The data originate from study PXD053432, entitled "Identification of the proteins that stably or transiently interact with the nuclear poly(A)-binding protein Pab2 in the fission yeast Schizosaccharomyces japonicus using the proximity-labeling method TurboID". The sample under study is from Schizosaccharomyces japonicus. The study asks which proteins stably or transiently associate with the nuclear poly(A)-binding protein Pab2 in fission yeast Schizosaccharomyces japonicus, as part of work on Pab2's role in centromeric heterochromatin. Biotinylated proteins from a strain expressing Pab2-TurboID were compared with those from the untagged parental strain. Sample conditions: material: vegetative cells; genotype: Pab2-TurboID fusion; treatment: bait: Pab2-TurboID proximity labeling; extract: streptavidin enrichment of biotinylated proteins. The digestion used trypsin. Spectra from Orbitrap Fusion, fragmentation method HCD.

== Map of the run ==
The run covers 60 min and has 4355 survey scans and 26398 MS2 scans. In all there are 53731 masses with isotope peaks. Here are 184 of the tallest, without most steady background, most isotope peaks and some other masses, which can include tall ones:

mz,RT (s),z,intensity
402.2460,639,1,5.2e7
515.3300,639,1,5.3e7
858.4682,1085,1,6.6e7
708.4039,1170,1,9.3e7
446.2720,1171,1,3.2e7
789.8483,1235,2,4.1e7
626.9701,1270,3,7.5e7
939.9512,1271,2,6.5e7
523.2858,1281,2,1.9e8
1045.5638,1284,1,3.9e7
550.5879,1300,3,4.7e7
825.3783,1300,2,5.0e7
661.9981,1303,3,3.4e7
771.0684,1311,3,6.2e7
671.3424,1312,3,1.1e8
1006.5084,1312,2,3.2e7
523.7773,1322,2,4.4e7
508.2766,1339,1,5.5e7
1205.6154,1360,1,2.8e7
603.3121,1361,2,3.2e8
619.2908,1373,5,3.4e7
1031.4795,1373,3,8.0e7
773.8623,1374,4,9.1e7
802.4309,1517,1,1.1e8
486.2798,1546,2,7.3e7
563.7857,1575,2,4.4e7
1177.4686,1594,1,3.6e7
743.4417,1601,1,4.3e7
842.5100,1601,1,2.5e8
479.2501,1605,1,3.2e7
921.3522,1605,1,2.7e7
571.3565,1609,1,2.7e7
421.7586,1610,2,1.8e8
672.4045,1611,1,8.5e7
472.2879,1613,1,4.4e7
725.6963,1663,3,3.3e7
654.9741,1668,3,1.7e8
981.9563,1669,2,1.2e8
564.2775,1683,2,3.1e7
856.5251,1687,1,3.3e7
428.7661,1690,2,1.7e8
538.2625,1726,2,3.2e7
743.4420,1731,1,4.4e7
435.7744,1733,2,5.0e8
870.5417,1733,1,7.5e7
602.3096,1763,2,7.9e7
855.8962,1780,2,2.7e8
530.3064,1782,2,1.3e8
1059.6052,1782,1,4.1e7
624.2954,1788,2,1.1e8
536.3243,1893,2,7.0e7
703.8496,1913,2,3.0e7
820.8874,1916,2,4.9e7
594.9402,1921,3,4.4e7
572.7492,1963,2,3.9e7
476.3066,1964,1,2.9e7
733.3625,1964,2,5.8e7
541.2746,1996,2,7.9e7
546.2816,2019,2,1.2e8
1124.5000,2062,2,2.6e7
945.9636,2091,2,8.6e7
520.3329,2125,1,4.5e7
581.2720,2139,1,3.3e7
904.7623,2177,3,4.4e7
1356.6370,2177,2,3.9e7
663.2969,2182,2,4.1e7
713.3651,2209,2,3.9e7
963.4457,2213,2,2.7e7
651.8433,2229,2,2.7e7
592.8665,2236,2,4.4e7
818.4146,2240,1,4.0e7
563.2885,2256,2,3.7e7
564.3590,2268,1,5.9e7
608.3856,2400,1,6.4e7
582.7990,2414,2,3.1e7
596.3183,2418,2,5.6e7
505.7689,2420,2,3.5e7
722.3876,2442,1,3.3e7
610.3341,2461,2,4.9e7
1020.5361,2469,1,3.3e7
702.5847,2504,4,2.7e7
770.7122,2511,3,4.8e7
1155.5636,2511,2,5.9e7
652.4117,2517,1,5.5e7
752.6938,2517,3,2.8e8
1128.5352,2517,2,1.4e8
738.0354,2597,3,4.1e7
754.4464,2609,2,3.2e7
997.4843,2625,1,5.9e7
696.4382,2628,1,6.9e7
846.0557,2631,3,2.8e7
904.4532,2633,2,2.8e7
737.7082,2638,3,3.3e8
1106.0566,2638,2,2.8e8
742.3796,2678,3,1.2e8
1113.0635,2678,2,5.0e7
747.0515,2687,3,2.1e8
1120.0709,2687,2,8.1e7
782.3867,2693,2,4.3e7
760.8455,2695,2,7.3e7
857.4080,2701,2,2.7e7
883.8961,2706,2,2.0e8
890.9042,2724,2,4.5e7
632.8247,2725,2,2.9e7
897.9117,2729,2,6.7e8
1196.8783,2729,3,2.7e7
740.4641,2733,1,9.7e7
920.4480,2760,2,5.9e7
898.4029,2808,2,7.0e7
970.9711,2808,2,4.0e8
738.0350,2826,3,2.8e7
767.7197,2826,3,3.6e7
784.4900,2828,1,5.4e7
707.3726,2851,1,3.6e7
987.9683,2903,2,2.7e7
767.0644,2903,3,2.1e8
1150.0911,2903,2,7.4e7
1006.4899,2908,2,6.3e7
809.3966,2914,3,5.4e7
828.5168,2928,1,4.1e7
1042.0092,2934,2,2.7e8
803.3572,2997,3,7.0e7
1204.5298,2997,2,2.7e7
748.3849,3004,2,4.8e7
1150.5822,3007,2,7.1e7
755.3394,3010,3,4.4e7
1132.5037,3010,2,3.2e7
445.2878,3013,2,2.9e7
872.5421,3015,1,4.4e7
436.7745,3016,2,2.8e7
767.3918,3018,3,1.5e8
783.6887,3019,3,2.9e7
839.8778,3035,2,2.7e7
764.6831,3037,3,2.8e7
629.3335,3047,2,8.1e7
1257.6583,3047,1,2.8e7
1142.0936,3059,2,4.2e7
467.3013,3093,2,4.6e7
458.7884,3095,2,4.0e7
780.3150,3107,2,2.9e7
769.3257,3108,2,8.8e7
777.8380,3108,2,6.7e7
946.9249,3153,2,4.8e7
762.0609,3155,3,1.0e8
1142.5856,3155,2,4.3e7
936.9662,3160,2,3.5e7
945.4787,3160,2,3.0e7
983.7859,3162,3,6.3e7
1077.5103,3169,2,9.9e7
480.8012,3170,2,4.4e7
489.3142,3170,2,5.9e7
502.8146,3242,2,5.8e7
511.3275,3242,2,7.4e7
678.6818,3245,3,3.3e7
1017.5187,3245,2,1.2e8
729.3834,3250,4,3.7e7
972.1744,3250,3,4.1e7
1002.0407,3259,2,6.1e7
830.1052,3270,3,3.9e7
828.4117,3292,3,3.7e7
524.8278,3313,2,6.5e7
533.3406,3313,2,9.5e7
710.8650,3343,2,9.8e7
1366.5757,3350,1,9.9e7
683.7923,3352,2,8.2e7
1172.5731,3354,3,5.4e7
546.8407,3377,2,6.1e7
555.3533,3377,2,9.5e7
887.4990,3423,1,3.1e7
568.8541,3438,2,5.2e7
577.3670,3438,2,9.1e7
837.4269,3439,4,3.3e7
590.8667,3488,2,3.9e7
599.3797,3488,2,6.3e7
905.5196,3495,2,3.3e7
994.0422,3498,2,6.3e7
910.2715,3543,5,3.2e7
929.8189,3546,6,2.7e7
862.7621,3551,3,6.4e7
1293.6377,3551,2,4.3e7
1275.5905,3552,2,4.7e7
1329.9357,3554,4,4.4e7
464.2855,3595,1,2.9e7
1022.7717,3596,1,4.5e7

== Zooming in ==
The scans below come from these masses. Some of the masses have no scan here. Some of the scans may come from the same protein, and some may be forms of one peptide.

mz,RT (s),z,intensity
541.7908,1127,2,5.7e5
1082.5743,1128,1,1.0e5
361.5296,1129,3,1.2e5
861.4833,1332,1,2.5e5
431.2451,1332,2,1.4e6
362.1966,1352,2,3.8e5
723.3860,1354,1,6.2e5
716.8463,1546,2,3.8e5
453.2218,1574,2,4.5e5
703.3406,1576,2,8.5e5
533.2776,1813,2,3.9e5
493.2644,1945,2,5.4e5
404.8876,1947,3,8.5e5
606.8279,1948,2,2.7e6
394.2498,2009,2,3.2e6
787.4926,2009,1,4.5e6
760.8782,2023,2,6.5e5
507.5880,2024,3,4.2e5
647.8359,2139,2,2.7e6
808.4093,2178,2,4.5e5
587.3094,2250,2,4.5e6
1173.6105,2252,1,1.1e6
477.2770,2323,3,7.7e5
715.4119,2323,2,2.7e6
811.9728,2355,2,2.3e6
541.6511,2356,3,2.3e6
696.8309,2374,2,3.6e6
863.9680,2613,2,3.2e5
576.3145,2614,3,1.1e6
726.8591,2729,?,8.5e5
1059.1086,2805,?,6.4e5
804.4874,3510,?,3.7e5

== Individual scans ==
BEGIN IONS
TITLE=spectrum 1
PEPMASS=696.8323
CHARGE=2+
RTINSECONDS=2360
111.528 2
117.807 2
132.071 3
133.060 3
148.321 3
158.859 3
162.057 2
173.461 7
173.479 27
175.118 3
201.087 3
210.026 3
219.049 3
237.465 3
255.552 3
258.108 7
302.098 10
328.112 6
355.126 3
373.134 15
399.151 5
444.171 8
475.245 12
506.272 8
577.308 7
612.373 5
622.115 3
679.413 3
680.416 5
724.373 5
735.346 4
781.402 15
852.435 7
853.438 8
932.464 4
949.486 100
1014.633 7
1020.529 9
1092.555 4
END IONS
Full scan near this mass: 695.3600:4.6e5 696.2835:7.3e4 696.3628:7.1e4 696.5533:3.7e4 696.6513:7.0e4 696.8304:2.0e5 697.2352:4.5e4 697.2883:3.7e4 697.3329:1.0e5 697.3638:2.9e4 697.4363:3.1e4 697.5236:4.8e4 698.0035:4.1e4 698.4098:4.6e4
Fragment matches: 175.12 (y(1) +R) | 506.27 (y(4) +PSF) | 577.31 (y(5) +A) | 724.37 (y(6) +F) | 781.40 (y(7) +G) | 852.44 (y(8) +A) | 949.49 (y(9) +P) | 475.25 (y(9)++) | 1020.53 (y(10) +A) | 302.10 (b(3) +DGE) | 373.13 (b(4) +A) | 444.17 (b(5) +A) | 932.46 (y(9)-NH3) | 355.13 (b(4)-H2O) | 201.09 (internal EA) | 258.11 (internal GEA)
Peptide: DGEAAPAGFAPSFR
Assignment confidence: secure, 99%
Protein: 40S ribosomal protein S10 (rps10b, B6K7I3)

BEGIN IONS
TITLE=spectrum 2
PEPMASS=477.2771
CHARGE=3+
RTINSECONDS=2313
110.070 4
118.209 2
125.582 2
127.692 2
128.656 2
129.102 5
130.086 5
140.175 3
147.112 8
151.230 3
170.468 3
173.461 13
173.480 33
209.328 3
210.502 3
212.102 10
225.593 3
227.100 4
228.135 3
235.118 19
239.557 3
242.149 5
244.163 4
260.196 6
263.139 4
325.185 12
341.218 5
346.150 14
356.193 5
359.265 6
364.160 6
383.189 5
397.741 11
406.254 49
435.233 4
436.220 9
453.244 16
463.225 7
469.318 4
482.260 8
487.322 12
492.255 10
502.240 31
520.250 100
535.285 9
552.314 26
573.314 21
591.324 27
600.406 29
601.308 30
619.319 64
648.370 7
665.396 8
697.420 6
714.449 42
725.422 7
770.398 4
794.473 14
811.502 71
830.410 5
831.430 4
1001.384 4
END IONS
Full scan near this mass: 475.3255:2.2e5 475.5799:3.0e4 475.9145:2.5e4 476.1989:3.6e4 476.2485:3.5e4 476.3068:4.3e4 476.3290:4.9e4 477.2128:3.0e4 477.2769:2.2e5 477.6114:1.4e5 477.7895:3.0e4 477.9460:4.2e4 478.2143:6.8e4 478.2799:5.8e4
Fragment matches: 147.11 (y(1) +K) | 260.20 (y(2) +I) | 359.27 (y(3) +V) | 487.32 (y(4) +Q) | 244.16 (y(4)++) | 600.41 (y(5) +L) | 714.45 (y(6) +N) | 811.50 (y(7) +P) | 406.25 (y(7)++) | 235.12 (b(2) +HP) | 364.16 (b(3) +E) | 463.23 (b(4) +V) | 520.25 (b(5) +G) | 619.32 (b(6) +V) | 830.41 (b(8) +PN) | 129.10 (y(1)-H2O) | 130.09 (y(1)-NH3) | 697.42 (y(6)-NH3) | 794.47 (y(7)-NH3) | 397.74 (y(7)-NH3++) | 346.15 (b(3)-H2O) | 502.24 (b(5)-H2O) | 601.31 (b(6)-H2O) | 435.23 (a(4)) | 492.26 (a(5)) | 591.32 (a(6)) | 212.10 (internal PN) | 227.10 (internal PE) | 228.14 (internal NL) | 242.15 (internal LQ) | 325.19 (internal PNL) | 341.22 (internal LQV) | 356.19 (internal NLQ) | 383.19 (internal PEVG) | 453.24 (internal PNLQ) | 482.26 (internal PEVGV) | 552.31 (internal PNLQV) | 665.40 (internal PNLQVI) | 110.07 (H immonium)
Peptide: HPEVGVPNLQVIK
Assignment confidence: secure, 99%
Protein: 40S ribosomal protein S10 (rps10b, B6K7I3)

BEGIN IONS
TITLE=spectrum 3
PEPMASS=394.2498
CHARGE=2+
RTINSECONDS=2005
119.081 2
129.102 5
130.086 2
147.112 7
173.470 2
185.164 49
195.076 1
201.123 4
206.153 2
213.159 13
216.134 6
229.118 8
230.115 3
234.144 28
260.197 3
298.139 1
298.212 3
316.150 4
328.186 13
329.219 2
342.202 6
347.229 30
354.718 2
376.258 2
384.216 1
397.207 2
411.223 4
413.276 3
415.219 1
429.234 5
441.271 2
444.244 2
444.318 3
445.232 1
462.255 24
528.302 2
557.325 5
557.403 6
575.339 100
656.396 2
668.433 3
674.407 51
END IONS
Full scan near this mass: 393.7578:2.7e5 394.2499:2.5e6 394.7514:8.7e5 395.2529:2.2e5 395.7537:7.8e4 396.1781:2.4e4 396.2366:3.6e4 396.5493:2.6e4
Fragment matches: 147.11 (y(1) +K) | 234.14 (y(2) +S) | 347.23 (y(3) +L) | 462.26 (y(4) +D) | 575.34 (y(5) +L) | 674.41 (y(6) +V) | 213.16 (b(2) +IV) | 441.27 (b(4) +LD) | 129.10 (y(1)-H2O) | 130.09 (y(1)-NH3) | 216.13 (y(2)-H2O) | 329.22 (y(3)-H2O) | 444.24 (y(4)-H2O) | 445.23 (y(4)-NH3) | 557.33 (y(5)-H2O) | 656.40 (y(6)-H2O) | 185.16 (a(2)) | 413.28 (a(4)) | 201.12 (internal LS) | 229.12 (internal LD) | 298.14 (internal DLS-H2O) | 316.15 (internal DLS) | 328.19 (internal VLD) | 342.20 (internal LDL) | 429.23 (internal LDLS)
Peptide: IVLDLSK
Assignment confidence: probable, 90%
Protein: alcohol dehydrogenase (SJAG_01414, B6K422)

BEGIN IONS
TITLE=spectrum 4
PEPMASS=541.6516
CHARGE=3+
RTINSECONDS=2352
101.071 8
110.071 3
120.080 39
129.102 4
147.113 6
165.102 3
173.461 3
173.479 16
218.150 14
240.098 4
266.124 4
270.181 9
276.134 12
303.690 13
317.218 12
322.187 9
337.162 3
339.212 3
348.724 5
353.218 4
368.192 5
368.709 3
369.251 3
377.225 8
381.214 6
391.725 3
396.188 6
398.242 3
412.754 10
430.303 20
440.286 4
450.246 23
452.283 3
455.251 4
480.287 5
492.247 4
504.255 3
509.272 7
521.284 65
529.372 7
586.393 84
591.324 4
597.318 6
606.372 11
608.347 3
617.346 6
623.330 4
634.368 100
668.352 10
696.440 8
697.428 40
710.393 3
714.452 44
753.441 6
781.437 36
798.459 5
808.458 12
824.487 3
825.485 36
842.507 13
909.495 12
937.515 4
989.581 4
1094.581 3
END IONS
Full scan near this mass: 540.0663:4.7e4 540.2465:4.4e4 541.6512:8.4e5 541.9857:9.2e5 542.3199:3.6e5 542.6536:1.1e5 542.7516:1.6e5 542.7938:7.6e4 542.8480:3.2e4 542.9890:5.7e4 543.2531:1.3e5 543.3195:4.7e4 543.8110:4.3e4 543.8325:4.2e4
Fragment matches: 147.11 (y(1) +K) | 218.15 (y(2) +A) | 317.22 (y(3) +V) | 430.30 (y(4) +L) | 529.37 (y(5) +V) | 586.39 (y(6) +G) | 714.45 (y(7) +Q) | 842.51 (y(8) +Q) | 989.58 (y(9) +F) | 322.19 (b(3) +AIH) | 450.25 (b(4) +Q) | 521.28 (b(5) +A) | 634.37 (b(6) +L) | 781.44 (b(7) +F) | 909.50 (b(8) +Q) | 455.25 (b(8)++) | 1094.58 (b(10) +QG) | 129.10 (y(1)-H2O) | 697.43 (y(7)-NH3) | 825.49 (y(8)-NH3) | 504.26 (b(5)-NH3) | 617.35 (b(6)-NH3) | 606.37 (a(6)) | 753.44 (a(7)) | 266.12 (internal HQ) | 270.18 (internal GVL) | 276.13 (internal FQ) | 337.16 (internal HQA) | 369.25 (internal GVLV) | 398.24 (internal QGVL) | 101.07 (Q immonium) | 110.07 (H immonium) | 120.08 (F immonium)
Peptide: AIHQALFQQGVLVAK
Assignment confidence: secure, 99%
Protein: 40S ribosomal protein S10 (rps10b, B6K7I3)

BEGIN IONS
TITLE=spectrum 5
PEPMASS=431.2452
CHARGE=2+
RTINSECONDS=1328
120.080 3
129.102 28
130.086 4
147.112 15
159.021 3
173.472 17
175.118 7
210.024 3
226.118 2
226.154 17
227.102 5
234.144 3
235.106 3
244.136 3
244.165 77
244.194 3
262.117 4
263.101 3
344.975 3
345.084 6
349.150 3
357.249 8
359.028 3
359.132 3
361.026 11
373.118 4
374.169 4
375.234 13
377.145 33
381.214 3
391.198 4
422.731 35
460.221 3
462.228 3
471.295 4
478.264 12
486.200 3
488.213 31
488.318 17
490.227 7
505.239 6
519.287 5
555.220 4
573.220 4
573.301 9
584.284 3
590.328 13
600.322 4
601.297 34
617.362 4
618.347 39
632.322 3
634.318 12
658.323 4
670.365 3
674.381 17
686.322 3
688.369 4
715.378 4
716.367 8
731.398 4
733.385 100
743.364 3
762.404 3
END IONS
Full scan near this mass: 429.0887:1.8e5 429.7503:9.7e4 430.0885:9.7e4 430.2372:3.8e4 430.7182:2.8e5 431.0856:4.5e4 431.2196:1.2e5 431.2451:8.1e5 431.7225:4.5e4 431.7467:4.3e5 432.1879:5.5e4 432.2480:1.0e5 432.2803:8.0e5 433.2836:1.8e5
Fragment matches: 147.11 (y(1) +K) | 244.17 (y(2) +P) | 357.25 (y(3) +L) | 471.30 (y(4) +N) | 733.39 (y(6) +DF) | 391.20 (b(3) +KDF) | 505.24 (b(4) +N) | 715.38 (b(6) +LP) | 129.10 (y(1)-H2O) | 130.09 (y(1)-NH3) | 226.15 (y(2)-H2O) | 226.12 (b(2)-H2O) | 227.10 (b(2)-NH3) | 374.17 (b(3)-NH3) | 488.21 (b(4)-NH3) | 601.30 (b(5)-NH3) | 422.73 (p-NH3++) | 235.11 (internal DF-CO) | 262.12 (internal FN) | 263.10 (internal DF) | 377.15 (internal DFN) | 490.23 (internal DFNL) | 120.08 (F immonium)
Peptide: KDFNLPK
Assignment confidence: secure, 99%
Protein: 40S ribosomal protein S10 (rps10b, B6K7I3)

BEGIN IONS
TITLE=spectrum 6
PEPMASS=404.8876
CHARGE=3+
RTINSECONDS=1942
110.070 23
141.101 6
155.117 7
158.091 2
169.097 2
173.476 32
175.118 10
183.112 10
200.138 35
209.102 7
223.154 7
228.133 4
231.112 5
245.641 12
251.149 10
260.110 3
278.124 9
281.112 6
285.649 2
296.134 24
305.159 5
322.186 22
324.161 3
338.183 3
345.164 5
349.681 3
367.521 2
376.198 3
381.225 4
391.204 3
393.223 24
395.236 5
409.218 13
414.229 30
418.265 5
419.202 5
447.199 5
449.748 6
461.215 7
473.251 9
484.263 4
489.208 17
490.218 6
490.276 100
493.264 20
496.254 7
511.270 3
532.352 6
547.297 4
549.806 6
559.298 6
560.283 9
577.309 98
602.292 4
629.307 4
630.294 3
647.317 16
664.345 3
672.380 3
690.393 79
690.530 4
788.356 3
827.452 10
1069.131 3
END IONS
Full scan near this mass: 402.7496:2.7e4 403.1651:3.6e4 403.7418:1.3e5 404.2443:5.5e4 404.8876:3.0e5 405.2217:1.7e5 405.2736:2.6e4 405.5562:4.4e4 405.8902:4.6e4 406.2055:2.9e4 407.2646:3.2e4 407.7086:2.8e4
Fragment matches: 175.12 (y(1) +R) | 322.19 (y(2) +F) | 393.22 (y(3) +A) | 490.28 (y(4) +P) | 245.64 (y(4)++) | 577.31 (y(5) +S) | 690.39 (y(6) +L) | 827.45 (y(7) +H) | 414.23 (y(7)++) | 449.75 (y(8)++ +A) | 493.26 (y(9)++ +S) | 549.81 (y(10)++ +L) | 228.13 (b(2) +NL) | 158.09 (y(1)-NH3) | 305.16 (y(2)-NH3) | 376.20 (y(3)-NH3) | 473.25 (y(4)-NH3) | 559.30 (y(5)-H2O) | 560.28 (y(5)-NH3) | 672.38 (y(6)-H2O) | 484.26 (y(9)-H2O++) | 200.14 (a(2)) | 141.10 (internal PA-CO) | 169.10 (internal PA) | 209.10 (internal AH) | 223.15 (internal HL-CO) | 251.15 (internal HL) | 278.12 (internal SAH-H2O) | 296.13 (internal SAH) | 338.18 (internal HLS) | 409.22 (internal LSAH) | 110.07 (H immonium)
Peptide: NLSAHLSPAFR
Assignment confidence: secure, 99%
Protein: 40S ribosomal protein S11 (rps11b, B6JUX0)

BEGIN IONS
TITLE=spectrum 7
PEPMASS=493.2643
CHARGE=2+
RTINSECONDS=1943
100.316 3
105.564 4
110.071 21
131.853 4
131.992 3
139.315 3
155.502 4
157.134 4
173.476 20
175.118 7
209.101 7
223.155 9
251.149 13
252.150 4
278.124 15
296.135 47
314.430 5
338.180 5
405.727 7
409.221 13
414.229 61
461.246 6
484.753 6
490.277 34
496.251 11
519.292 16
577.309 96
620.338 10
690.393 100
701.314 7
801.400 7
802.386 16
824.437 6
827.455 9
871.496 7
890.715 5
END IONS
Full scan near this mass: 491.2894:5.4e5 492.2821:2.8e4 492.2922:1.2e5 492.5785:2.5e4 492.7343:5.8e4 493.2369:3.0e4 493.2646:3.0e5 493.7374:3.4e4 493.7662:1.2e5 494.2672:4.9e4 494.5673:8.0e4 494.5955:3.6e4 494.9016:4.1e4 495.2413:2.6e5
Compared with scan 6, the neutral mass is about 227.13 Da lighter. The peaks in common include that scan's y(1), y(4), y(5), y(6), y(7) and y(7)++.
Fragment matches: 175.12 (y(1) +R) | 490.28 (y(4) +PAF) | 577.31 (y(5) +S) | 690.39 (y(6) +L) | 827.46 (y(7) +H) | 414.23 (y(7)++) | 296.14 (b(3) +SAH) | 409.22 (b(4) +L) | 496.25 (b(5) +S) | 278.12 (b(3)-H2O) | 484.75 (p-NH3++) | 209.10 (internal AH) | 223.16 (internal HL-CO) | 251.15 (internal HL) | 338.18 (internal HLS) | 110.07 (H immonium)
Peptide: SAHLSPAFR
Assignment confidence: secure, 99%
Protein: 40S ribosomal protein S11 (rps11b, B6JUX0)

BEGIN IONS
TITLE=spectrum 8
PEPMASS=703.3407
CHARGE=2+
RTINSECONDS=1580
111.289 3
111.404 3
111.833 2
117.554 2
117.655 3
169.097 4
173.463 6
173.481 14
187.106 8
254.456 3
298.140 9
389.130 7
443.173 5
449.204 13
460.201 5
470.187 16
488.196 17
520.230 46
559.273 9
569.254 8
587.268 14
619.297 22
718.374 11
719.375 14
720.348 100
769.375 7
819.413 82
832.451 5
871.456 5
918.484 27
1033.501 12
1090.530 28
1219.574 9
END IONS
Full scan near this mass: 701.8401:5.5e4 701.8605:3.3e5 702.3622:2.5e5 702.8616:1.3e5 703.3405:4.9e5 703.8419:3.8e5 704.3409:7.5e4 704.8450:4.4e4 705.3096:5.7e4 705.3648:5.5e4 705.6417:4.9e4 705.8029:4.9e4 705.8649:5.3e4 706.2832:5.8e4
Fragment matches: 520.23 (y(4)) | 619.30 (y(5) +V) | 720.35 (y(6) +T) | 819.41 (y(7) +V) | 918.48 (y(8) +V) | 1033.50 (y(9) +D) | 1090.53 (y(10) +G) | 1219.57 (y(11) +E) | 187.11 (b(2) +VS) | 488.20 (b(5) +EGD) | 587.27 (b(6) +V) | 169.10 (b(2)-H2O) | 298.14 (b(3)-H2O) | 470.19 (b(5)-H2O) | 569.25 (b(6)-H2O) | 769.38 (b(8)-H2O) | 460.20 (a(5)) | 559.27 (a(6)) | 389.13 (internal SEGD)
Peptide: VSEGDVVTVGQC(cam)R
Assignment confidence: secure, 99%
Protein: 40S ribosomal protein S11 (rps11b, B6JUX0)

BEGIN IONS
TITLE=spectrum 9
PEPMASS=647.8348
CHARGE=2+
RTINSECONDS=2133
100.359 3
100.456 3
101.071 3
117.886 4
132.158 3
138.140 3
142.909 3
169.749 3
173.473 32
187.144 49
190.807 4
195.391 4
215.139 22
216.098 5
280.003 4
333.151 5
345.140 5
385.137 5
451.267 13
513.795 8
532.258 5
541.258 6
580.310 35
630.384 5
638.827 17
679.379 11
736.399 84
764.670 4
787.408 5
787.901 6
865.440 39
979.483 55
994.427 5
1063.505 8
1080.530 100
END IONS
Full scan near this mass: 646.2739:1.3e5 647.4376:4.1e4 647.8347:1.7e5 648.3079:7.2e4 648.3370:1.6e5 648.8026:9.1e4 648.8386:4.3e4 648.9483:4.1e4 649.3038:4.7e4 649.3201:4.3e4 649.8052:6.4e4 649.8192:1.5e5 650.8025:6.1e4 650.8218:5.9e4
Fragment matches: 451.27 (y(3) +YLR) | 580.31 (y(4) +E) | 679.38 (y(5) +V) | 736.40 (y(6) +G) | 865.44 (y(7) +E) | 979.48 (y(8) +N) | 1080.53 (y(9) +T) | 215.14 (b(2) +TL) | 1063.51 (y(9)-NH3) | 532.26 (y(9)-NH3++) | 541.26 (b(5)-H2O) | 187.14 (a(2)) | 638.83 (p-H2O++) | 216.10 (internal TN) | 345.14 (internal TNE)
Peptide: TLTNEGVEYLR
Assignment confidence: secure, 99%
Protein: 40S ribosomal protein S10 (rps10b, B6K7I3)

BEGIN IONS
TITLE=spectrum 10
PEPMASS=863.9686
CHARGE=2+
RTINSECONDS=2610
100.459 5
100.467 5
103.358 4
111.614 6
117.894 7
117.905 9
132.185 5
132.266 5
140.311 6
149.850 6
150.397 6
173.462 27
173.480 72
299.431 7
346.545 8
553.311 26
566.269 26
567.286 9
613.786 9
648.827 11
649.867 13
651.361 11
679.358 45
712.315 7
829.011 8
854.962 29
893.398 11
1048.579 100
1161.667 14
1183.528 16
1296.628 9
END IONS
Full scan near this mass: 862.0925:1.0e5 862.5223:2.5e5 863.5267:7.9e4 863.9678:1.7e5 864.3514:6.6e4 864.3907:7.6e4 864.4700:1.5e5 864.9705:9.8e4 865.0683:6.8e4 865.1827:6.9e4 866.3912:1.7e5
Fragment matches: 553.31 (y(5)) | 1048.58 (y(10)) | 1161.67 (y(11) +L) | 649.87 (y(12)++ +H) | 566.27 (b(4)) | 679.36 (b(5) +L) | 651.36 (a(5)) | 854.96 (p-H2O++)
Peptide: EWLHLPAEVVPATHK
Assignment confidence: probable, 90%
Protein: 40S ribosomal protein S10 (rps10b, B6K7I3)

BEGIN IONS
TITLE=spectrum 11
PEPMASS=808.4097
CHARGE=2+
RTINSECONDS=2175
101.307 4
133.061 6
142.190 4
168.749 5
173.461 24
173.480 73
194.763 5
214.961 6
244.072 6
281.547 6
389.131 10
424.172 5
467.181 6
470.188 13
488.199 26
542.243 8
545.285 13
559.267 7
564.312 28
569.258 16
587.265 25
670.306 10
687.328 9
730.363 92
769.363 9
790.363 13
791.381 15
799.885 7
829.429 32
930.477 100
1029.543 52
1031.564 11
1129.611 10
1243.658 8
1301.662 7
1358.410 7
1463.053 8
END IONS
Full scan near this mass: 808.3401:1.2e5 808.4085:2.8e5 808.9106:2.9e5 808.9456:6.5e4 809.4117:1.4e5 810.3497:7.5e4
Compared with scan 8, the neutral mass is about 210.14 Da heavier. The peaks in common include scan 8's b(5) and b(6). Shifted by that mass: that scan's y(4) to 730.36 (y(6) here), y(5) to 829.43 (y(7) here), y(6) to 930.48 (y(8) here), y(7) to 1029.54 (y(9) here), y(9) to 1243.66 (y(11) here).
Fragment matches: 545.29 (y(4)) | 730.36 (y(6) +GQ) | 829.43 (y(7) +V) | 930.48 (y(8) +T) | 1029.54 (y(9) +V) | 1243.66 (y(11) +DV) | 488.20 (b(5)) | 587.27 (b(6) +V) | 470.19 (b(5)-H2O) | 569.26 (b(6)-H2O) | 769.36 (b(8)-H2O) | 559.27 (a(6)) | 799.89 (p-NH3++) | 389.13 (internal SEGD)
Peptide: VSEGDVVTVGQC(cam)RPL
Assignment confidence: secure, 99%
Protein: 40S ribosomal protein S11 (rps11b, B6JUX0)

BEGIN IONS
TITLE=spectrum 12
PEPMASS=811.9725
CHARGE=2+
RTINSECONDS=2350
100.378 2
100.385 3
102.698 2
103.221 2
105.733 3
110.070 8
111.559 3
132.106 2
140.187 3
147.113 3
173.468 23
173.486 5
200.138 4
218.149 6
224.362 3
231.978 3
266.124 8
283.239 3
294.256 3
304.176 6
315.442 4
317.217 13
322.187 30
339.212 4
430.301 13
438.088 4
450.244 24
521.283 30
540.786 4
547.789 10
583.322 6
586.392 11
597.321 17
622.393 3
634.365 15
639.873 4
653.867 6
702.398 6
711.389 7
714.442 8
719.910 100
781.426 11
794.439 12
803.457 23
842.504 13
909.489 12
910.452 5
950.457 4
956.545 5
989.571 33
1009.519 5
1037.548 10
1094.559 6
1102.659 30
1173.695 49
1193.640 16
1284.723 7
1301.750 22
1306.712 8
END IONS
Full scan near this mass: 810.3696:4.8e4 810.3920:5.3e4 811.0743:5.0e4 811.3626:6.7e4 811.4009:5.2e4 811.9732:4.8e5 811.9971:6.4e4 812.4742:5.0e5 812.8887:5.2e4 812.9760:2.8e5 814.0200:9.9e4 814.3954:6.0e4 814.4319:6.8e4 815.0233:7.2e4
The same neutral mass as scan 4, in a different charge state and at about the same time. The peaks in common include scan 4's y(1), y(2), y(3), y(4), y(6), y(7), y(8) and y(9).
Fragment matches: 147.11 (y(1) +K) | 218.15 (y(2) +A) | 317.22 (y(3) +V) | 430.30 (y(4) +L) | 586.39 (y(6) +GV) | 714.44 (y(7) +Q) | 842.50 (y(8) +Q) | 989.57 (y(9) +F) | 1102.66 (y(10) +L) | 1173.70 (y(11) +A) | 1301.75 (y(12) +Q) | 719.91 (y(13)++ +H) | 322.19 (b(3) +AIH) | 450.24 (b(4) +Q) | 521.28 (b(5) +A) | 634.37 (b(6) +L) | 781.43 (b(7) +F) | 909.49 (b(8) +Q) | 1037.55 (b(9) +Q) | 1094.56 (b(10) +G) | 547.79 (b(10)++) | 1193.64 (b(11) +V) | 597.32 (b(11)++) | 1306.71 (b(12) +L) | 653.87 (b(12)++) | 200.14 (y(2)-H2O) | 1284.72 (y(12)-NH3) | 711.39 (y(13)-NH3++) | 304.18 (b(3)-H2O) | 803.46 (p-NH3++) | 266.12 (internal HQ) | 110.07 (H immonium)
Peptide: AIHQALFQQGVLVAK
Assignment confidence: secure, 99%
Protein: 40S ribosomal protein S10 (rps10b, B6K7I3)

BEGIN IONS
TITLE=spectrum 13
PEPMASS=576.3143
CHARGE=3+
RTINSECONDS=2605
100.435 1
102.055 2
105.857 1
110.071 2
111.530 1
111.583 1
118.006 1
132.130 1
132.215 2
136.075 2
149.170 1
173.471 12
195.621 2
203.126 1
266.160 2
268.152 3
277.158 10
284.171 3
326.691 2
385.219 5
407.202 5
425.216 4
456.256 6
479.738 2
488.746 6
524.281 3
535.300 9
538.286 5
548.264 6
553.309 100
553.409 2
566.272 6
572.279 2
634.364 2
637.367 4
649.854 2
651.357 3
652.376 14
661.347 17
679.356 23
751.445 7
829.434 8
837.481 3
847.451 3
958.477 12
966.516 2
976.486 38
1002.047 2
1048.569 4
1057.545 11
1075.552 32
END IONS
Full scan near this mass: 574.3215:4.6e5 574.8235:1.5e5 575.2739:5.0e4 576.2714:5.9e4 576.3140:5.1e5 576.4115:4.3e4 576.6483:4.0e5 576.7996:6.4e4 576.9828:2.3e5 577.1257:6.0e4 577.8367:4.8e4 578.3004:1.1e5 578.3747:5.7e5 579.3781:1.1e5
The same neutral mass as scan 10, in a different charge state and at about the same time. Shared peaks include that scan's b(4), b(5), y(5) and y(10).
Fragment matches: 284.17 (y(2) +HK) | 385.22 (y(3) +T) | 456.26 (y(4) +A) | 553.31 (y(5) +P) | 277.16 (y(5)++) | 652.38 (y(6) +V) | 326.69 (y(6)++) | 751.45 (y(7) +V) | 1048.57 (y(10) +PAE) | 566.27 (b(4)) | 679.36 (b(5) +L) | 847.45 (b(7) +PA) | 976.49 (b(8) +E) | 488.75 (b(8)++) | 1075.55 (b(9) +V) | 538.29 (b(9)++) | 266.16 (y(2)-H2O) | 535.30 (y(5)-H2O) | 268.15 (y(5)-H2O++) | 634.36 (y(6)-H2O) | 548.26 (b(4)-H2O) | 661.35 (b(5)-H2O) | 829.43 (b(7)-H2O) | 958.48 (b(8)-H2O) | 479.74 (b(8)-H2O++) | 1057.55 (b(9)-H2O) | 102.06 (a(1)) | 651.36 (a(5)) | 407.20 (internal PATH) | 110.07 (H immonium)
Peptide: EWLHLPAEVVPATHK
Assignment confidence: secure, 99%
Protein: 40S ribosomal protein S10 (rps10b, B6K7I3)

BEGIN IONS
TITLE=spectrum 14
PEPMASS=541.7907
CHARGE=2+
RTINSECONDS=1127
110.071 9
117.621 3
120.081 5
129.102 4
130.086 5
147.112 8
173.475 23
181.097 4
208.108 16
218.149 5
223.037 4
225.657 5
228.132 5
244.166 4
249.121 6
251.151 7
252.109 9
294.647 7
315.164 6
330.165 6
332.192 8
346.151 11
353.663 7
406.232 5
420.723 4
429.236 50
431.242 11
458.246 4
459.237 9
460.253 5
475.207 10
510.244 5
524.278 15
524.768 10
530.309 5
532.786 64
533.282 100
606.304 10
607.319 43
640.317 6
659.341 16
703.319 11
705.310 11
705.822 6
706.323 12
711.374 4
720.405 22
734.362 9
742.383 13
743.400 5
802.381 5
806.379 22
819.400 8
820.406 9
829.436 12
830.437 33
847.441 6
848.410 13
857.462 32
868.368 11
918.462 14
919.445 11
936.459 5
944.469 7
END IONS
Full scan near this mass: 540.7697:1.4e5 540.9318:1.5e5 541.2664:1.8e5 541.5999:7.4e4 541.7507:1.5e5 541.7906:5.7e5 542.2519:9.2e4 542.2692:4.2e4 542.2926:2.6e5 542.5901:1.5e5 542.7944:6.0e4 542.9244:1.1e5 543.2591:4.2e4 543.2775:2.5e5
Fragment matches: 147.11 (y(1) +K) | 218.15 (y(2) +A) | 332.19 (y(3) +N) | 460.25 (y(4) +Q) | 607.32 (y(5) +F) | 720.41 (y(6) +I) | 857.46 (y(7) +H) | 429.24 (y(7)++) | 936.46 (b(8)) | 129.10 (y(1)-H2O) | 130.09 (y(1)-NH3) | 315.16 (y(3)-NH3) | 420.72 (y(7)-NH3++) | 208.11 (b(2)-H2O) | 346.15 (b(3)-NH3) | 458.25 (b(4)-H2O) | 459.24 (b(4)-NH3) | 606.30 (b(5)-NH3) | 734.36 (b(6)-NH3) | 848.41 (b(7)-NH3) | 918.46 (b(8)-H2O) | 919.45 (b(8)-NH3) | 532.79 (p-H2O++) | 533.28 (p-NH3++) | 251.15 (internal HI) | 110.07 (H immonium) | 120.08 (F immonium)
Peptide: QPHIFQNAK
Assignment confidence: secure, 99%
Protein: 40S ribosomal protein S11 (rps11b, B6JUX0)

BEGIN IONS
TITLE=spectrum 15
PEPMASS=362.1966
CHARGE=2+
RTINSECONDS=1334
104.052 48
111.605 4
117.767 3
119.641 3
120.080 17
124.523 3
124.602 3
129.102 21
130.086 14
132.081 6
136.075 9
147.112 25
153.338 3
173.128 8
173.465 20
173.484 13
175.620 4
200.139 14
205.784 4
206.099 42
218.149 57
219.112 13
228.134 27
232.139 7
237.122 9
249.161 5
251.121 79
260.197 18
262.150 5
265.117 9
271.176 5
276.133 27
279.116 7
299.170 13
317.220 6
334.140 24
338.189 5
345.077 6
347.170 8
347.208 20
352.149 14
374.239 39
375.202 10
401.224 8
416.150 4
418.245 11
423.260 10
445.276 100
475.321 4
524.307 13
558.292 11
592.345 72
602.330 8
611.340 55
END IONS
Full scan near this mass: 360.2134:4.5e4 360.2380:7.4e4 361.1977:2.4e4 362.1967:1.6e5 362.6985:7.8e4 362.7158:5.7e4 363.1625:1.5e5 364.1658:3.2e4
Fragment matches: 147.11 (y(1) +K) | 218.15 (y(2) +A) | 317.22 (y(3) +V) | 374.24 (y(4) +G) | 445.28 (y(5) +A) | 592.35 (y(6) +F) | 279.12 (b(2) +MF) | 129.10 (y(1)-H2O) | 130.09 (y(1)-NH3) | 200.14 (y(2)-H2O) | 251.12 (a(2)) | 219.11 (internal FA) | 228.13 (internal AGV) | 276.13 (internal FAG) | 299.17 (internal AGVA) | 375.20 (internal FAGV) | 104.05 (M immonium) | 120.08 (F immonium)
Peptide: MFAGVAK
Assignment confidence: secure, 98%
Protein: Leydig cell tumor protein (SJAG_04195, B6K667)

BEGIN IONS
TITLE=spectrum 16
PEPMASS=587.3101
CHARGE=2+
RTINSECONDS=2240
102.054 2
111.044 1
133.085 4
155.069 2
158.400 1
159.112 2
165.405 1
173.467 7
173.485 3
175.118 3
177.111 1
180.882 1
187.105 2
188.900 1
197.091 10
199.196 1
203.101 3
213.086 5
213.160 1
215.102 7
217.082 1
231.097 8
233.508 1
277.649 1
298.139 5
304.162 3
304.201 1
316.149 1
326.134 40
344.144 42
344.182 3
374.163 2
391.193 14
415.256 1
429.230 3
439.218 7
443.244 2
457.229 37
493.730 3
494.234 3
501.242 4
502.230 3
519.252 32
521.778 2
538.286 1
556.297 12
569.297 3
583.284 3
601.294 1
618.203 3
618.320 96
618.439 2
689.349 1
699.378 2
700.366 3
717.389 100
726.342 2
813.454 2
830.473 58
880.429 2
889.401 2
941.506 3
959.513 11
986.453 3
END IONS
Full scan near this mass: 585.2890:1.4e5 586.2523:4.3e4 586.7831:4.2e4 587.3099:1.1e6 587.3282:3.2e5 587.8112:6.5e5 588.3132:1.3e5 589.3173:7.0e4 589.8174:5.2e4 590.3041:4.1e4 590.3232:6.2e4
Fragment matches: 175.12 (y(1) +R) | 304.16 (y(2) +E) | 391.19 (y(3) +S) | 519.25 (y(4) +Q) | 618.32 (y(5) +V) | 717.39 (y(6) +V) | 830.47 (y(7) +L) | 959.51 (y(8) +E) | 215.10 (b(2) +(ac)-AT) | 344.14 (b(3) +E) | 457.23 (b(4) +L) | 556.30 (b(5) +V) | 374.16 (y(3)-NH3) | 501.24 (y(4)-H2O) | 502.23 (y(4)-NH3) | 601.29 (y(5)-NH3) | 699.38 (y(6)-H2O) | 700.37 (y(6)-NH3) | 941.51 (y(8)-H2O) | 521.78 (y(9)-H2O++) | 197.09 (b(2)-H2O) | 326.13 (b(3)-H2O) | 439.22 (b(4)-H2O) | 538.29 (b(5)-H2O) | 187.11 (a(2)) | 316.15 (a(3)) | 203.10 (internal TE-CO) | 213.09 (internal TE-H2O) | 213.16 (internal LV) | 217.08 (internal SE) | 231.10 (internal TE) | 344.18 (internal TEL) | 102.05 (E immonium)
Peptide: (ac)-ATELVVQSER
Assignment confidence: secure, 99%
Protein: 40S ribosomal protein S11 (rps11b, B6JUX0)

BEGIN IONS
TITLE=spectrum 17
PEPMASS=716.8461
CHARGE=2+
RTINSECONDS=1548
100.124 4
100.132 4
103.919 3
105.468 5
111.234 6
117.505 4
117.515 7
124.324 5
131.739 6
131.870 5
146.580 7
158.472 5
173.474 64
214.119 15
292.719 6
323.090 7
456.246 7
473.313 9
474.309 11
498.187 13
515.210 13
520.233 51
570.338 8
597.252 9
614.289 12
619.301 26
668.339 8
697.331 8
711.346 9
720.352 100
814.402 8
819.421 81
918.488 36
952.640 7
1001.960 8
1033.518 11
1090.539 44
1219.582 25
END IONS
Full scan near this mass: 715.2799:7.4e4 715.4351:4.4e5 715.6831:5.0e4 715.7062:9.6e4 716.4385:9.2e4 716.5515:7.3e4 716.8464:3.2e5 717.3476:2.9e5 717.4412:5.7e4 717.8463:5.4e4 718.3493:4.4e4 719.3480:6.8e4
Fragment matches: 520.23 (y(4)) | 619.30 (y(5) +V) | 720.35 (y(6) +T) | 819.42 (y(7) +V) | 918.49 (y(8) +V) | 1033.52 (y(9) +D) | 1090.54 (y(10) +G) | 1219.58 (y(11) +E) | 214.12 (b(2) +VN) | 515.21 (b(5) +EGD) | 614.29 (b(6) +V) | 814.40 (b(8) +VT) | 498.19 (b(5)-NH3) | 597.25 (b(6)-NH3)
Peptide: VNEGDVVTVGQC(cam)R
Assignment confidence: secure, 99%
Protein: a variant or close relative of 40S ribosomal protein S11 (rps11b, B6JUX0)

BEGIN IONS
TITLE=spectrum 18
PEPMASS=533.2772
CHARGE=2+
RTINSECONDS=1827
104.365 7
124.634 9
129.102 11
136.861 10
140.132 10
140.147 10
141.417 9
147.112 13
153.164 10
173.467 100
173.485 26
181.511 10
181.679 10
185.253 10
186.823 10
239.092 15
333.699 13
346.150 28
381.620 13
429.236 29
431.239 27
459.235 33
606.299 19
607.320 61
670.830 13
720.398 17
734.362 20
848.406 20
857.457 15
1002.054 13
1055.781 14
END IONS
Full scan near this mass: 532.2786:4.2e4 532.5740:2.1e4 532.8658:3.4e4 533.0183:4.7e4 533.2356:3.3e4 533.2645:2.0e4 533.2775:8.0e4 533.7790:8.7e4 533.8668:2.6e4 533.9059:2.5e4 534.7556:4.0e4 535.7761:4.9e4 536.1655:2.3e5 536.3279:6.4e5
Compared with scan 14, this peptide measures about 17.03 Da lighter. Recurring here: that scan's y(1), y(5), y(6), y(7) and y(7)++.
Fragment matches: 147.11 (y(1) +K) | 607.32 (y(5)) | 720.40 (y(6) +I) | 857.46 (y(7) +H) | 429.24 (y(7)++) | 346.15 (b(3) +(pyro)-QPH) | 459.24 (b(4) +I) | 606.30 (b(5) +F) | 734.36 (b(6) +Q) | 848.41 (b(7) +N) | 129.10 (y(1)-H2O) | 431.24 (a(4))
Peptide: (pyro)-QPHIFQNAK
Assignment confidence: secure, 99%
Protein: 40S ribosomal protein S11 (rps11b, B6JUX0)

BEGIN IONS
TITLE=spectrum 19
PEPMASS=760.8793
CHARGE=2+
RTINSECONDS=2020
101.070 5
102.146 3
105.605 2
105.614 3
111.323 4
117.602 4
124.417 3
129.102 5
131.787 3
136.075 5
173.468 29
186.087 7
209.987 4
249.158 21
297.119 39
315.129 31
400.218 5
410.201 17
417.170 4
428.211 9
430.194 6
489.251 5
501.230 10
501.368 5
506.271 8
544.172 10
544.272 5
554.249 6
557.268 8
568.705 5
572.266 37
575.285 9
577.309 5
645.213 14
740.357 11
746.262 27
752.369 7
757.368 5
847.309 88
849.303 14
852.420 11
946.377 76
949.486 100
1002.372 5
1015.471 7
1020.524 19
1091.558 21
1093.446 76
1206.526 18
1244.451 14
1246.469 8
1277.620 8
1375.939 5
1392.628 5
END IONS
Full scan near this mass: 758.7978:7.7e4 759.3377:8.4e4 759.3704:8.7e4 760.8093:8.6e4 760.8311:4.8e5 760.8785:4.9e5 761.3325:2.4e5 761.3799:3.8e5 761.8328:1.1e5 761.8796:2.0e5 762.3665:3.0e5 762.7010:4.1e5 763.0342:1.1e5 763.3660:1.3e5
Against scan 1, this peptide measures about 128.09 Da heavier. Shared peaks include that scan's y(4), y(5), y(9) and y(10). Moved by the same mass: that scan's b(3) to 430.19 (b(4) here), b(4) to 501.23 (b(5) here), b(5) to 572.27 (b(6) here).
Fragment matches: 506.27 (y(4)) | 577.31 (y(5) +A) | 949.49 (y(9)) | 1020.52 (y(10) +A) | 1091.56 (y(11) +A) | 1277.62 (y(13) +GE) | 430.19 (b(4)) | 501.23 (b(5) +A) | 572.27 (b(6) +A) | 740.36 (b(8) +PA) | 1015.47 (b(11) +GFA) | 489.25 (y(4)-NH3) | 554.25 (b(6)-H2O) | 544.27 (a(6)) | 752.37 (p-NH3++)
Peptide: KDGEAAPAGFAPSFR
Assignment confidence: secure, 99%
Protein: 40S ribosomal protein S10 (rps10b, B6K7I3)

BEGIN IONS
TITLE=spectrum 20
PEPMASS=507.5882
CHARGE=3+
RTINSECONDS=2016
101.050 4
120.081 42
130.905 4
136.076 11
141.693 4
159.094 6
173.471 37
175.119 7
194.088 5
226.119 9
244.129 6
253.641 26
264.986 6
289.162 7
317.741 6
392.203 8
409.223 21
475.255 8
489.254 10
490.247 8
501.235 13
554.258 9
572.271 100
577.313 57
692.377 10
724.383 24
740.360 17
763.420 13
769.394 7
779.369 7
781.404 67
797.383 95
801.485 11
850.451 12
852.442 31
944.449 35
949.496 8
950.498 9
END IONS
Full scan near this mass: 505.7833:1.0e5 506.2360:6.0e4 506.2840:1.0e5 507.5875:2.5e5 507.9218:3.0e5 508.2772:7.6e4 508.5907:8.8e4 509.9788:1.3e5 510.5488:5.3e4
Same neutral mass as scan 19, at another charge and at about the same time. The peaks in common include that scan's b(5), b(6), b(8), y(5) and y(9).
Fragment matches: 175.12 (y(1) +R) | 409.22 (y(3) +SF) | 253.64 (y(4)++ +P) | 577.31 (y(5) +A) | 289.16 (y(5)++) | 724.38 (y(6) +F) | 781.40 (y(7) +G) | 852.44 (y(8) +A) | 949.50 (y(9) +P) | 475.26 (y(9)++) | 244.13 (b(2) +KD) | 501.24 (b(5) +GEA) | 572.27 (b(6) +A) | 740.36 (b(8) +PA) | 797.38 (b(9) +G) | 944.45 (b(10) +F) | 489.25 (y(4)-NH3) | 226.12 (b(2)-H2O) | 554.26 (b(6)-H2O) | 779.37 (b(9)-H2O) | 769.39 (a(9)) | 120.08 (F immonium) | 950.50 (y(9) isotope)
Peptide: KDGEAAPAGFAPSFR
Assignment confidence: secure, 99%
Protein: 40S ribosomal protein S10 (rps10b, B6K7I3)

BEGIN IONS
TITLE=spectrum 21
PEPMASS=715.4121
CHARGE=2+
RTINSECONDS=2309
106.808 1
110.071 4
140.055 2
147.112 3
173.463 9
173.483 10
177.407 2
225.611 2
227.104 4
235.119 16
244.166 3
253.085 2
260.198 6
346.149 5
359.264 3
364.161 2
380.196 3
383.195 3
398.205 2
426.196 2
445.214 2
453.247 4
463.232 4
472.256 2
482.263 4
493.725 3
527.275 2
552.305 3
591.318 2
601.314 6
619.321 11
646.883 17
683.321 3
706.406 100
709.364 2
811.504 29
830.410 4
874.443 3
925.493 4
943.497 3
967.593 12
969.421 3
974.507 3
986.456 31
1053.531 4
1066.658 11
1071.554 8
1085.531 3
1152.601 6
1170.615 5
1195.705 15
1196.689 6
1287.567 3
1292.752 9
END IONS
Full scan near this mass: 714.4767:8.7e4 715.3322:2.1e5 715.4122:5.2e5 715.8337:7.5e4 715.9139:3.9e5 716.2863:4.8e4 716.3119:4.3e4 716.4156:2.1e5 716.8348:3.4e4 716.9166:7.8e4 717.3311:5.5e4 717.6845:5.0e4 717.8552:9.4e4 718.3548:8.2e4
Same neutral mass as scan 2, at another charge and at about the same time. Shared peaks include that scan's b(3), b(4), b(6), b(8), y(1), y(2), y(3) and y(7).
Fragment matches: 147.11 (y(1) +K) | 260.20 (y(2) +I) | 359.26 (y(3) +V) | 811.50 (y(7)) | 967.59 (y(9) +GV) | 1066.66 (y(10) +V) | 1195.71 (y(11) +E) | 1292.75 (y(12) +P) | 646.88 (y(12)++) | 235.12 (b(2) +HP) | 364.16 (b(3) +E) | 463.23 (b(4) +V) | 619.32 (b(6) +GV) | 830.41 (b(8) +PN) | 943.50 (b(9) +L) | 472.26 (b(9)++) | 1071.55 (b(10) +Q) | 1170.62 (b(11) +V) | 346.15 (b(3)-H2O) | 445.21 (b(4)-H2O) | 601.31 (b(6)-H2O) | 925.49 (b(9)-H2O) | 1053.53 (b(10)-H2O) | 527.28 (b(10)-H2O++) | 1152.60 (b(11)-H2O) | 706.41 (p-H2O++) | 227.10 (internal PE) | 383.20 (internal PEVG) | 453.25 (internal PNLQ) | 482.26 (internal PEVGV) | 110.07 (H immonium)
Peptide: HPEVGVPNLQVIK
Assignment confidence: secure, 99%
Protein: 40S ribosomal protein S10 (rps10b, B6K7I3)

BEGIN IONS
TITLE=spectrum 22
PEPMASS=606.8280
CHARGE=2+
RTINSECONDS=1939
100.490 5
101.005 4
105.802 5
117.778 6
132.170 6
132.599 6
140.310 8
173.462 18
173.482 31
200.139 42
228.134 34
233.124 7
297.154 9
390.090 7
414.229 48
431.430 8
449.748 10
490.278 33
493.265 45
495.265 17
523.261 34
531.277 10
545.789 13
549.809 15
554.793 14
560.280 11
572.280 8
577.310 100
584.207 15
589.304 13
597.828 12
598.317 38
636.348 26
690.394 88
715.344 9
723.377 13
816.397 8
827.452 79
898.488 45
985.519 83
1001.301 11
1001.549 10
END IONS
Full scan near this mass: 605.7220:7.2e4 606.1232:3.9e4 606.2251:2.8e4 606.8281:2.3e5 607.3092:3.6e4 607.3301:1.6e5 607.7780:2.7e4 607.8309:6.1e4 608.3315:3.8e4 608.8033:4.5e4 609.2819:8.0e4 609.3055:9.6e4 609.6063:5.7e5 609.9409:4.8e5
Same neutral mass as scan 6, at another charge and at about the same time. The peaks in common include scan 6's y(4), y(5), y(6), y(7), y(7)++, y(8)++, y(9)++ and y(10)++.
Fragment matches: 490.28 (y(4)) | 577.31 (y(5) +S) | 690.39 (y(6) +L) | 827.45 (y(7) +H) | 414.23 (y(7)++) | 898.49 (y(8) +A) | 449.75 (y(8)++) | 985.52 (y(9) +S) | 493.27 (y(9)++) | 549.81 (y(10)++ +L) | 228.13 (b(2) +NL) | 523.26 (b(5) +SAH) | 636.35 (b(6) +L) | 723.38 (b(7) +S) | 560.28 (y(5)-NH3) | 297.15 (b(3)-H2O) | 200.14 (a(2)) | 495.27 (a(5)) | 597.83 (p-H2O++) | 598.32 (p-NH3++)
Peptide: NLSAHLSPAFR
Assignment confidence: secure, 99%
Protein: 40S ribosomal protein S11 (rps11b, B6JUX0)

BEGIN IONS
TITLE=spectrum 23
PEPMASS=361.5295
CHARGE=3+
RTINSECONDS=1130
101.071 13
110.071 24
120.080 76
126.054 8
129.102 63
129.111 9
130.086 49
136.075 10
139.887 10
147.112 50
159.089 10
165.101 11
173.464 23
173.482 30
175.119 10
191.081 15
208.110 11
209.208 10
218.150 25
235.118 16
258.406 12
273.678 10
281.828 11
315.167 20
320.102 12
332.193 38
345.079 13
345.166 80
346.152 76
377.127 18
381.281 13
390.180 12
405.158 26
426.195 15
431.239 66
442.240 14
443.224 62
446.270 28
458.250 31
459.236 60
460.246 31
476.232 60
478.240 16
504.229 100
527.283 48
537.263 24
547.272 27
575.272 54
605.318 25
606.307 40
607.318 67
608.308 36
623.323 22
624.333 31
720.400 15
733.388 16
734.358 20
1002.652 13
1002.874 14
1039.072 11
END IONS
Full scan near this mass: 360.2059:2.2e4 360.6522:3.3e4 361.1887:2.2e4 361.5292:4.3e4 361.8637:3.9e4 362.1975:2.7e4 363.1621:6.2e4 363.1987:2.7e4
Same neutral mass as scan 14, at another charge and at about the same time. The peaks in common include scan 14's y(1), y(2), y(3), y(4), y(5) and y(6).
Fragment matches: 147.11 (y(1) +K) | 218.15 (y(2) +A) | 332.19 (y(3) +N) | 460.25 (y(4) +Q) | 607.32 (y(5) +F) | 720.40 (y(6) +I) | 623.32 (b(5)) | 129.10 (y(1)-H2O) | 130.09 (y(1)-NH3) | 315.17 (y(3)-NH3) | 442.24 (y(4)-H2O) | 443.22 (y(4)-NH3) | 208.11 (b(2)-H2O) | 345.17 (b(3)-H2O) | 346.15 (b(3)-NH3) | 458.25 (b(4)-H2O) | 459.24 (b(4)-NH3) | 605.32 (b(5)-H2O) | 606.31 (b(5)-NH3) | 733.39 (b(6)-H2O) | 734.36 (b(6)-NH3) | 101.07 (a(1)) | 235.12 (internal PH) | 110.07 (H immonium) | 120.08 (F immonium)
Peptide: QPHIFQNAK
Assignment confidence: secure, 99%
Protein: 40S ribosomal protein S11 (rps11b, B6JUX0)

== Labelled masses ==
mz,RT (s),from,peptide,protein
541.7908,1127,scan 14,QPHIFQNAK,rps11b
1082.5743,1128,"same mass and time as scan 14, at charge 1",QPHIFQNAK,rps11b
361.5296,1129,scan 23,QPHIFQNAK,rps11b
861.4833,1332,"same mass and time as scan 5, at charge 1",KDFNLPK,rps10b
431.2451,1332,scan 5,KDFNLPK,rps10b
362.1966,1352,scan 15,MFAGVAK,Leydig cell tumor protein (B6K667)
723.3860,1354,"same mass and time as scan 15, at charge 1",MFAGVAK,Leydig cell tumor protein (B6K667)
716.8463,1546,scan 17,VNEGDVVTVGQC(cam)R,a variant or close relative of rps11b
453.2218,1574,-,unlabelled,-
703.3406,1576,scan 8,VSEGDVVTVGQC(cam)R,rps11b
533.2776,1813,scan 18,(pyro)-QPHIFQNAK,rps11b
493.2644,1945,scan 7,SAHLSPAFR,rps11b
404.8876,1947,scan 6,NLSAHLSPAFR,rps11b
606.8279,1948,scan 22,NLSAHLSPAFR,rps11b
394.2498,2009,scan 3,IVLDLSK,alcohol dehydrogenase (B6K422)
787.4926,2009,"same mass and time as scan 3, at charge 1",IVLDLSK,alcohol dehydrogenase (B6K422)
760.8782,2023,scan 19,KDGEAAPAGFAPSFR,rps10b
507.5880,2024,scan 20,KDGEAAPAGFAPSFR,rps10b
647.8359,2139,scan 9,TLTNEGVEYLR,rps10b
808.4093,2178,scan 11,VSEGDVVTVGQC(cam)RPL,rps11b
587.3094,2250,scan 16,(ac)-ATELVVQSER,rps11b
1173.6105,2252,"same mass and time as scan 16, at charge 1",(ac)-ATELVVQSER,rps11b
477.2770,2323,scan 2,HPEVGVPNLQVIK,rps10b
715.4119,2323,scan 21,HPEVGVPNLQVIK,rps10b
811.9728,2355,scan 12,AIHQALFQQGVLVAK,rps10b
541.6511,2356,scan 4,AIHQALFQQGVLVAK,rps10b
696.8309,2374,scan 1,DGEAAPAGFAPSFR,rps10b
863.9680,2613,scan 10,EWLHLPAEVVPATHK,rps10b
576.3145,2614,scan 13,EWLHLPAEVVPATHK,rps10b
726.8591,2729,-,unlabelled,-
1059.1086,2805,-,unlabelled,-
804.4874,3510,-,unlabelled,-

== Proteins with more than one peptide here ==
- Scans 1, 2, 4, 5, 9, 10, 12, 13, 19, 20 and 21: 7 peptides of 40S ribosomal protein S10 (rps10b, B6K7I3). These scans cover residues 10-44, 67-92 and 122-136 of its 142 residues.
- Scans 6, 7, 8, 11, 14, 16, 17, 18, 22 and 23: 7 peptides of 40S ribosomal protein S11 (rps11b, B6JUX0) or of its close relatives.